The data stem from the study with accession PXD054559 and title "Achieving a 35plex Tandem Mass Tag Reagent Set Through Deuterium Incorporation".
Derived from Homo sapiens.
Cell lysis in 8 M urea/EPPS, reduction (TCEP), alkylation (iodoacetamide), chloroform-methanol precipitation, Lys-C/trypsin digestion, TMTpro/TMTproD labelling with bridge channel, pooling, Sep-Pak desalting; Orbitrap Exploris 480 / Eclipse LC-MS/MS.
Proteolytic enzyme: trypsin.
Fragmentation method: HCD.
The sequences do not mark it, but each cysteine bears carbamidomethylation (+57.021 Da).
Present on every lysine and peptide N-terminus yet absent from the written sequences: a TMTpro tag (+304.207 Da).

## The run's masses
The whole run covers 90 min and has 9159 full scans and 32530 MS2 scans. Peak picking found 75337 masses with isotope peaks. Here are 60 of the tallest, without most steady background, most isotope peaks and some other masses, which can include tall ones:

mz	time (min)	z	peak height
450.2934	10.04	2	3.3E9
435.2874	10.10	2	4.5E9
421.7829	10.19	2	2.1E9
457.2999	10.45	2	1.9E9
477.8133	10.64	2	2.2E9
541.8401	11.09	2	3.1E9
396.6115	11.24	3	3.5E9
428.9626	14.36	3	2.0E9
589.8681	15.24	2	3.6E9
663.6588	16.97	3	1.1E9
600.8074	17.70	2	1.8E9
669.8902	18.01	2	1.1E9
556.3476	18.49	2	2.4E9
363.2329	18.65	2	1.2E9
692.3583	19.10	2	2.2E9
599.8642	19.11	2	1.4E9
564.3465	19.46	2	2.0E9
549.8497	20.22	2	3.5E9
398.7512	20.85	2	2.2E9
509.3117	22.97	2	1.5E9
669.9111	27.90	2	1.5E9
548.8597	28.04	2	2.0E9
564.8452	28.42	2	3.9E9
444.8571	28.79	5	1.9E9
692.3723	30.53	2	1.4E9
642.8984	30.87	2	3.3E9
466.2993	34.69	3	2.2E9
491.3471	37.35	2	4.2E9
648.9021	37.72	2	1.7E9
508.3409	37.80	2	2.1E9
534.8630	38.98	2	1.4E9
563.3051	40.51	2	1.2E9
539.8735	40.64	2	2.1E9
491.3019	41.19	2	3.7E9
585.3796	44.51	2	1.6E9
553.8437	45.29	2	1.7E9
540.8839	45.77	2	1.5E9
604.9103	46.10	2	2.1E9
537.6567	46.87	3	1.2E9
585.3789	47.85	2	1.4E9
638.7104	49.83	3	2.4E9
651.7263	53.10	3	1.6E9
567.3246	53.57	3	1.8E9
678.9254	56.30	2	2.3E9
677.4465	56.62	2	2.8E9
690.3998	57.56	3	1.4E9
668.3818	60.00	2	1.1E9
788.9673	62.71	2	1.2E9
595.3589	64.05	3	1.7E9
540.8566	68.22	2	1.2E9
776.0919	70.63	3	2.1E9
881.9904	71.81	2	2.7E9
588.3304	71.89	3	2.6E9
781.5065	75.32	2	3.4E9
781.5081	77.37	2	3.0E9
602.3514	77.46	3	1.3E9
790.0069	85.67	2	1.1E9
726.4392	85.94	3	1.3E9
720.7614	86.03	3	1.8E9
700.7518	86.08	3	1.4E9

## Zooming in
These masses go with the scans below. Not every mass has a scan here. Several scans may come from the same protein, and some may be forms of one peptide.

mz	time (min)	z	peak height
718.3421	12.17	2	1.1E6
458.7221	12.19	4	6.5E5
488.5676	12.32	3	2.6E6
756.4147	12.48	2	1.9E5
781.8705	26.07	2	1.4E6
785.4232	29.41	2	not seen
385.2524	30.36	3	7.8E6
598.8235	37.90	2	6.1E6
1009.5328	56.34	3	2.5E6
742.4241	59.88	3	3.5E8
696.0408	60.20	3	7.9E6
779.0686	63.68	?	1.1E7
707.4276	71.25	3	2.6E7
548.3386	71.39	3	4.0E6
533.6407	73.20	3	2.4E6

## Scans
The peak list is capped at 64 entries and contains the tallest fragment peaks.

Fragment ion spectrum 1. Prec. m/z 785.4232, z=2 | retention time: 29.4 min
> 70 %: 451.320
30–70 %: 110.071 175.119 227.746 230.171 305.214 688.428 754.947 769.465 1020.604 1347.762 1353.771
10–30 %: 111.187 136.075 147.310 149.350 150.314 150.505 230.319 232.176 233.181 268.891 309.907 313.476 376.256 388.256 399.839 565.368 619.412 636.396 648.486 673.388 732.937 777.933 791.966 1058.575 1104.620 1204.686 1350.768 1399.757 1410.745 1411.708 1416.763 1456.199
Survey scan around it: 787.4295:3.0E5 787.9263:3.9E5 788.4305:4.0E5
Explained peaks: none
Ranked matches: no confident match

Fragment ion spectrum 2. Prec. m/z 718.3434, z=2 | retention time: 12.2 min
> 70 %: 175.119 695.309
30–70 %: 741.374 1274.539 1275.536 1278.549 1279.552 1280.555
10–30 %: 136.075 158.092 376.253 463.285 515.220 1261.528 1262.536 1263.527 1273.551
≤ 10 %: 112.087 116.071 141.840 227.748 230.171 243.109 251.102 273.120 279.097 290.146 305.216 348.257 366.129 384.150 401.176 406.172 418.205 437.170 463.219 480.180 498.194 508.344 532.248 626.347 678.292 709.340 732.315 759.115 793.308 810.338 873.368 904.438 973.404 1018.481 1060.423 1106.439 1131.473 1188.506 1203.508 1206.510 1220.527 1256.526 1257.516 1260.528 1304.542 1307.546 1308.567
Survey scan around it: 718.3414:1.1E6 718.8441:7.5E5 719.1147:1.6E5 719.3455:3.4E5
Explained peaks:
- 695.309: y5
- 175.119: y1
- 741.374: b4
- 136.075: imm. Y
- 376.253: b1
- 515.220: y4-17
- 463.285: b2
- 158.092: y1-17
- 810.338: y6
- 305.216: intact tag
- 112.087: imm. R-17
- 904.438: b5
- 290.146: y2
- 418.205: y3
- 532.248: y4
- 1018.481: b6
- 401.176: y3-17
- 626.347: b3
- 973.404: y7
- 366.129: int. SYD
- 273.120: y2-17
- 348.257: a1
- 243.109: int. NQ
- 279.097: int. YD
- 251.102: int. SY
- 793.308: y6-17
- 709.340: precursor-18^2+
- 406.172: int. YNQ
Ranked matches:
1. ASYDYNQDR, confident, 99%

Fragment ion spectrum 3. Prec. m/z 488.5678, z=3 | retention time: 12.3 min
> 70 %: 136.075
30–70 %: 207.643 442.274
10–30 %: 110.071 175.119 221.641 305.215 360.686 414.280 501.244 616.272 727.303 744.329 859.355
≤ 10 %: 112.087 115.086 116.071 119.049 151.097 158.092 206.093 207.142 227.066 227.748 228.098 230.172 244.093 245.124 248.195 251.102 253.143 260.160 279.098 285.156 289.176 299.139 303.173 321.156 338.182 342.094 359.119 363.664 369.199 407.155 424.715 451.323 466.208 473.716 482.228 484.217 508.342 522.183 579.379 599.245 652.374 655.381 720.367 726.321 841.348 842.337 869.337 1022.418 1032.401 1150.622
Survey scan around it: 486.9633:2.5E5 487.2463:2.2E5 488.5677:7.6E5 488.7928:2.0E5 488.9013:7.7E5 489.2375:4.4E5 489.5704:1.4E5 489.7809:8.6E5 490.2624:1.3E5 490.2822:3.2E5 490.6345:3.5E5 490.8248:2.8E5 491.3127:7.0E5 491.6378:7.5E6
Explained peaks:
- 136.075: imm. Y
- 442.274: b1
- 110.071: imm. H
- 501.244: y3
- 859.355: y6
- 414.280: a1
- 175.119: y1
- 221.641: b1^2+
- 744.329: y5
- 727.303: y5-17
- 360.686: b3^2+
- 305.215: intact tag
- 616.272: y4
- 1022.418: y7
- 321.156: y2-17
- 338.182: y2
- 359.119: int. DQD
- 158.092: y1-17
- 482.228: b5^2+
- 244.093: int. DQ
- 720.367: b3
- 251.102: int. YD-28
- 279.098: int. YD
- 112.087: imm. R-17
- 484.217: y3-17
- 842.337: y6-17
- 473.716: b5-17^2+
- 424.715: b4^2+
- 407.155: int. YDQ
- 726.321: y5-18
- 303.173: b2^2+
- 599.245: y4-17
- 522.183: int. YDQD
- 363.664: y5-18^2+
- 841.348: y6-18
Ranked matches:
1. HYDQDYYR, confident, 99%

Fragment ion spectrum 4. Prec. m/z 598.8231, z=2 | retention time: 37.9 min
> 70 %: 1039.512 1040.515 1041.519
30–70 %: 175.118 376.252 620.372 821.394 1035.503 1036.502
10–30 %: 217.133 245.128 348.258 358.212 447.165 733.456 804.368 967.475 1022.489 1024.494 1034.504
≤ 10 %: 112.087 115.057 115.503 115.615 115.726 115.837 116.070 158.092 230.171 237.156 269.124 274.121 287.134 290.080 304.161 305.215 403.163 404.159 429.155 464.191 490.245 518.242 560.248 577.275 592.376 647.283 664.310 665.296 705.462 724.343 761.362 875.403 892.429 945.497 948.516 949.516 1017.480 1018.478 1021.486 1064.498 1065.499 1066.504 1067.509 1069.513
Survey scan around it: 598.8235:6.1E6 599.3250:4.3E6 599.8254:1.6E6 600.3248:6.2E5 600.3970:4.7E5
Explained peaks:
- 175.118: y1
- 376.252: b1
- 821.394: y6
- 620.372: b3
- 804.368: y6-17
- 447.165: y3-17
- 733.456: b4
- 358.212: int. PFL
- 348.258: a1
- 305.215: intact tag
- 518.242: int. PFLC
- 158.092: y1-17
- 304.161: y2
- 592.376: a3
- 647.283: int. PFLCE
- 560.248: y4-17
- 112.087: imm. R-17
- 577.275: y4
- 464.191: y3
- 705.462: a4
- 287.134: y2-17
- 724.343: y5
- 403.163: int. LCE
Ranked matches:
1. APFLCER, confident, 99%

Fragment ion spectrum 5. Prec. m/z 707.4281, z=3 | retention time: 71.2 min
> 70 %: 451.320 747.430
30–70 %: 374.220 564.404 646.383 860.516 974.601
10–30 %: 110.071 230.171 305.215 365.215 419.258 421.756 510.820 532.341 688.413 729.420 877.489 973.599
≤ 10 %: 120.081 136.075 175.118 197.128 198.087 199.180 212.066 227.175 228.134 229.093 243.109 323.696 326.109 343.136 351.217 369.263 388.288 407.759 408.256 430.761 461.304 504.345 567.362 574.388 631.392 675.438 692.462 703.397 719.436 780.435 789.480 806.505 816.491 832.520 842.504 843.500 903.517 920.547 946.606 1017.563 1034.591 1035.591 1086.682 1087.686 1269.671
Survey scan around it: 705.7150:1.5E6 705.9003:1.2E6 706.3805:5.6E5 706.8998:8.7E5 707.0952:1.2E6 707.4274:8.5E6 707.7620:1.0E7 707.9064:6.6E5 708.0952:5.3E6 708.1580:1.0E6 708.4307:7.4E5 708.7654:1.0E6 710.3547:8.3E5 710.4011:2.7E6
Explained peaks:
- 451.320: y1
- 747.430: b4
- 860.516: b5
- 564.404: y2
- 646.383: b3
- 974.601: b6 isotope
- 729.420: b4-18
- 973.599: b6
- 532.341: b2
- 419.258: b1
- 305.215: intact tag
- 843.500: b5-18 isotope
- 692.462: y3
- 229.093: int. NN
- 675.438: y3-17
- 842.504: b5-18
- 832.520: a5
- 806.505: y4
- 719.436: a4
- 1087.686: b7 isotope
- 228.134: int. LN
- 199.180: int. LL-28
- 1086.682: b7
- 903.517: y5-17
- 1017.563: y6-17
- 1035.591: y6 isotope
- 243.109: int. NQ
- 1034.591: y6
- 343.136: int. NNN
- 227.175: int. LL
- 920.547: y5
- 504.345: a2
- 789.480: y4-17
Ranked matches:
1. NLNTLLLNNNQIK, confident, 99%

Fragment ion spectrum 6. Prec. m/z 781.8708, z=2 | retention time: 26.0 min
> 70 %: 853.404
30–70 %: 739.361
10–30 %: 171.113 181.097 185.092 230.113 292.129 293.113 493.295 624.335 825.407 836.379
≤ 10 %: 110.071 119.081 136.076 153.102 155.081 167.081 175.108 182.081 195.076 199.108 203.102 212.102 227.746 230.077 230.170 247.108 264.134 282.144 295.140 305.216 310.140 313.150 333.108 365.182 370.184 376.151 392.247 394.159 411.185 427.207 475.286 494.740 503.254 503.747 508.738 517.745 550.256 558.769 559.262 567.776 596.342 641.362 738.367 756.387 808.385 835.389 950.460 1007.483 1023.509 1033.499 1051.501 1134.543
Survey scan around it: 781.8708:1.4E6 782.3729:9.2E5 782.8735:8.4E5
Explained peaks:
- 853.404: b5
- 739.361: b4
- 292.129: y2-18
- 624.335: b3
- 293.113: y2-17
- 230.113: int. TQ
- 493.295: b2
- 171.113: int. PT-28
- 836.379: b5-17
- 181.097: int. PT-18
- 825.407: a5
- 185.092: int. TT-18
- 392.247: b1
- 1051.501: b7
- 310.140: y2
- 203.102: int. TT
- 199.108: int. PT
- 182.081: y1
- 835.389: b5-18
- 212.102: int. NP
- 950.460: b6
- 136.076: imm. Y
- 230.077: int. DN
- 596.342: a3
- 1033.499: b7-18
- 1134.543: b8-18
- 295.140: int. NPT-18
- 394.159: y3-17
- 313.150: int. NPT
- 475.286: b2-18
- 175.108: int. TT-28
- 305.216: intact tag
- 1023.509: a7
- 411.185: y3
Ranked matches:
1. STMDNPTTTQY, confident, 99%

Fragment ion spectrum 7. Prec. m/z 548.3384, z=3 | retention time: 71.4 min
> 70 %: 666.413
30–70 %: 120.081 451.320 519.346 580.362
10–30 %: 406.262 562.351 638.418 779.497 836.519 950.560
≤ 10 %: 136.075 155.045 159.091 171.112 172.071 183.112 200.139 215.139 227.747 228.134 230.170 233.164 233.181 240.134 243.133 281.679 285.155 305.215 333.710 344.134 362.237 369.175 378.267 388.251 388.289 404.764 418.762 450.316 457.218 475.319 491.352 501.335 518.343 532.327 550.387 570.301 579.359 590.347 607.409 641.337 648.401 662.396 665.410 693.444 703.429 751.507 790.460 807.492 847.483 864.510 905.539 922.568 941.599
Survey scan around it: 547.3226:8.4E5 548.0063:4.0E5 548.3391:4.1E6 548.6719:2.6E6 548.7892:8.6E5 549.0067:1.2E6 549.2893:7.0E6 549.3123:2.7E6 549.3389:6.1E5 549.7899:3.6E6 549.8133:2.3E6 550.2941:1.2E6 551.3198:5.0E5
Explained peaks:
- 666.413: b3
- 451.320: y1
- 519.346: b2
- 580.362: y2
- 120.081: imm. F
- 406.262: b1
- 836.519: b5
- 638.418: a3
- 779.497: b4
- 950.560: b6
- 562.351: y2-18
- 847.483: y5-17
- 693.444: y3
- 172.071: int. GN
- 305.215: intact tag
- 491.352: a2
- 285.155: int. IGN
- 200.139: int. NL-28
- 501.335: b2-18
- 864.510: y5
- 922.568: a6
- 215.139: int. LE-28
- 751.507: a4
- 281.679: y2-18^2+
- 171.112: int. IG
- 228.134: int. NL
- 378.267: a1
- 807.492: y4
- 243.133: int. LE
- 648.401: b3-18
- 790.460: y4-17
Ranked matches:
1. TLFIGNLEK, confident, 99%

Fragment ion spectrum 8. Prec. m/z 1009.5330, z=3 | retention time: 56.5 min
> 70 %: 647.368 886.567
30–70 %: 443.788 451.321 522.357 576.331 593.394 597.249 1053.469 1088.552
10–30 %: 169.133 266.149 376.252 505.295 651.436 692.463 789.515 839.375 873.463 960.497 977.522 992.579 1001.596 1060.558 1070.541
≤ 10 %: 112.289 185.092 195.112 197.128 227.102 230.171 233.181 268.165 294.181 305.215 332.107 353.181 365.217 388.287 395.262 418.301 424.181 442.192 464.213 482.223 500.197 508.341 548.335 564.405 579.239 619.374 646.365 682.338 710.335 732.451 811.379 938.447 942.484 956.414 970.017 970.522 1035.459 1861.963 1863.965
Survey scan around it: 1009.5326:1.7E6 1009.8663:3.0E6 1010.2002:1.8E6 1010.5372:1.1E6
Explained peaks:
- 647.368: b4
- 886.567: y6
- 443.788: y6^2+
- 1088.552: b8
- 593.394: y3
- 451.321: y1
- 576.331: b3
- 597.249: int. PPASED
- 522.357: y2
- 789.515: y5
- 1070.541: b8-18
- 873.463: b6
- 505.295: b2
- 960.497: b7
- 1001.596: y7
- 266.149: int. PPA
- 692.463: y4
- 376.252: b1
- 169.133: int. PV-28
- 1060.558: a8
- 353.181: int. PPAS
- 395.262: y5^2+
- 305.215: intact tag
- 482.223: int. PPASE
- 619.374: a4
- 365.217: int. PPVA
- 195.112: int. PP
- 970.522: y16^2+ isotope
- 197.128: int. PV
- 500.197: int. PASED
- 294.181: int. PPV
- 942.484: b7-18
- 227.102: int. PE
- 268.165: int. PVA
- 442.192: int. PESQ
- 970.017: y16^2+
- 332.107: int. SED
- 548.335: a3
Ranked matches:
1. AEAAPESQPPASEDLEVDPPVAAK, confident, 99%

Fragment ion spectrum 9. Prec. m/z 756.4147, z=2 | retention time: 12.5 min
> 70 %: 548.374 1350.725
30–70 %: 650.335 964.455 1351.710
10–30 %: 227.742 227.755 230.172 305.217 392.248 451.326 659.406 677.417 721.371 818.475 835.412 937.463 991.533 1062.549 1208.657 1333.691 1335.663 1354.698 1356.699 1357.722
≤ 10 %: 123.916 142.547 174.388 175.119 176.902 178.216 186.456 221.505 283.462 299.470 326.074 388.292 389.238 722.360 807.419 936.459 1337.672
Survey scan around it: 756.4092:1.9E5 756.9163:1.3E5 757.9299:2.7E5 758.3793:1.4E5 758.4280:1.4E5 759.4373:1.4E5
Explained peaks:
- 548.374: y2
- 964.455: b6
- 650.335: b3
- 835.412: b5
- 451.326: y1
- 721.371: b4
- 677.417: y3
- 659.406: y3-18
- 305.217: intact tag
- 991.533: y6
- 937.463: a6 isotope
- 392.248: b1
- 936.459: a6
- 807.419: a5
Ranked matches:
1. SEEANEPK, confident, 99%

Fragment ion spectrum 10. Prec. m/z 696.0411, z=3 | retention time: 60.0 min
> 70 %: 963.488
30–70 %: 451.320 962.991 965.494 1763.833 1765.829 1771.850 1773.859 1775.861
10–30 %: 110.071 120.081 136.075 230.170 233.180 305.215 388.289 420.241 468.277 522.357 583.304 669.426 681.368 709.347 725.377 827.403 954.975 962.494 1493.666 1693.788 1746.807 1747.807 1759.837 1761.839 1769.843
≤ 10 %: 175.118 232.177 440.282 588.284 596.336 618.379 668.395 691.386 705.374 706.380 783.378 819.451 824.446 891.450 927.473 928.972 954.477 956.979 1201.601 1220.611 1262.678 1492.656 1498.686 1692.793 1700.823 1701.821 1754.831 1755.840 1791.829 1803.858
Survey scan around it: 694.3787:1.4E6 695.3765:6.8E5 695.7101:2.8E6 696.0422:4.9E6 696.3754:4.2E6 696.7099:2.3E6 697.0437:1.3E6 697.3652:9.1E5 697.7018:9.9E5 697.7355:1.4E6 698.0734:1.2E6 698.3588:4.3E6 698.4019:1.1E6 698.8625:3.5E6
Explained peaks:
- 451.320: y1
- 305.215: intact tag
- 120.081: imm. F
- 725.377: b3
- 136.075: imm. Y
- 669.426: y3
- 468.277: b1
- 681.368: y9^2+
- 522.357: y2
- 596.336: b2
- 1262.678: y8
- 440.282: a1
- 824.446: b4
Ranked matches:
1. YQEVTNNLEFAK with a sodium ion in place of a proton (+21.982 Da); the site is not settled, likely, 75%
2. another sequence or form, unlikely, 25%

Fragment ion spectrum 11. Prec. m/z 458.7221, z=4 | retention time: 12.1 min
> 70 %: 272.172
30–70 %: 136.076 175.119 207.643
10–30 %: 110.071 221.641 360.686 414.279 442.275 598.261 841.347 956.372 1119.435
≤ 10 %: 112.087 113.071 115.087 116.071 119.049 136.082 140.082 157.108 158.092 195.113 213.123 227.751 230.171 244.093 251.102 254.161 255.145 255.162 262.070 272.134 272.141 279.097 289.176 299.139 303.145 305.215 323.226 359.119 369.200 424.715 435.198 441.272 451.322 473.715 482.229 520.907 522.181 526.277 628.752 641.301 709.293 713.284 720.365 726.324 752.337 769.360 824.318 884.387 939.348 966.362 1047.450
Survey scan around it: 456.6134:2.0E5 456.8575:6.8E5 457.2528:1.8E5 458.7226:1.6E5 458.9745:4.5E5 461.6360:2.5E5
Relative to scan 3, the neutral mass is about 368.18 Da heavier. Recurring here: that scan's b1, b1^2+, b3, b3^2+, b4^2+, b5^2+ and y1.
Explained peaks:
- 272.172: y2
- 136.076: imm. Y
- 175.119: y1
- 110.071: imm. H
- 442.275: b1
- 598.261: int. DYYR
- 221.641: b1^2+
- 414.279: a1
- 360.686: b3^2+
- 305.215: intact tag
- 255.145: y2-17
- 526.277: y4-17
- 112.087: imm. R-17
- 254.161: y2-18
- 158.092: y1-17
- 482.229: b5^2+
- 720.365: b3
- 279.097: int. YD
- 244.093: int. DQ
- 359.119: int. DQD
- 522.181: int. YDQD
- 157.108: y1-18
- 520.907: b9^3+
- 251.102: int. YD-28
- 435.198: int. YRD
- 473.715: b5-17^2+
- 272.134: int. RD
- 424.715: b4^2+
Ranked matches:
1. HYDQDYYRDPR, confident, 98%

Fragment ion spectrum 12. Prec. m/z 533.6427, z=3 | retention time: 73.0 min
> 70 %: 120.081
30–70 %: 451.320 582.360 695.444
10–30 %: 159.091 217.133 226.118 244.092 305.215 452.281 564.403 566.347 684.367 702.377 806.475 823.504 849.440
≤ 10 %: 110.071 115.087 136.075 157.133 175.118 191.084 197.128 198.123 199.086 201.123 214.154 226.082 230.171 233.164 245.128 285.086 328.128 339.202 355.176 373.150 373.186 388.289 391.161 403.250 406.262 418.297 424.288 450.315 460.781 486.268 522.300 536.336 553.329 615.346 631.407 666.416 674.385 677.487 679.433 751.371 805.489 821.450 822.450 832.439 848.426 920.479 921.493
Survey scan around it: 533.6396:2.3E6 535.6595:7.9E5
Explained peaks:
- 120.081: imm. F
- 451.320: y1
- 566.347: y2
- 702.377: b3
- 684.367: b3-18
- 452.281: b1
- 849.440: b4
- 305.215: intact tag
- 615.346: b2
- 679.433: y3
- 136.075: imm. Y
- 424.288: a1
- 674.385: a3
- 920.479: b5
- 821.450: a4
Ranked matches:
1. FYSFALDK, confident, 99%

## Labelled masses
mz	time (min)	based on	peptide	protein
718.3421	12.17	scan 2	ASYDYNQDR	SPEN
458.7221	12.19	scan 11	HYDQDYYRDPR	SPEN
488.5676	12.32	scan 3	HYDQDYYR	SPEN
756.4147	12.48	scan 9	SEEANEPK	SPEN
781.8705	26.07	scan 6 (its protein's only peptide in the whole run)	STMDNPTTTQY	DYNLRB1 (rests on one peptide)
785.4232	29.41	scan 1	unknown	-
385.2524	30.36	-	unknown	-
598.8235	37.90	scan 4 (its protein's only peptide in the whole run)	APFLCER	TXNDC9 (rests on one peptide)
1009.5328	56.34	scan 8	AEAAPESQPPASEDLEVDPPVAAK	SPEN
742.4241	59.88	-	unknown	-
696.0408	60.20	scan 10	YQEVTNNLEFAK with a sodium ion in place of a proton (+21.982 Da); the site is not settled (uncertain)	CAPRIN1, if the peptide is right
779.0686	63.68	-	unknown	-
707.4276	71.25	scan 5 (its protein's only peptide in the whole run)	NLNTLLLNNNQIK	PXDN (rests on one peptide)
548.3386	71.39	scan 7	TLFIGNLEK	SPEN
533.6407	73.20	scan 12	FYSFALDK	SPEN

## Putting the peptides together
- Scans 2, 3, 7, 8, 9, 11 and 12: 7 peptides of Msx2-interacting protein (SPEN, Q96T58). These scans cover residues 164-174, 439-447, 622-630, 1431-1438, 1766-1773 and 1791-1814 of its 3664 residues.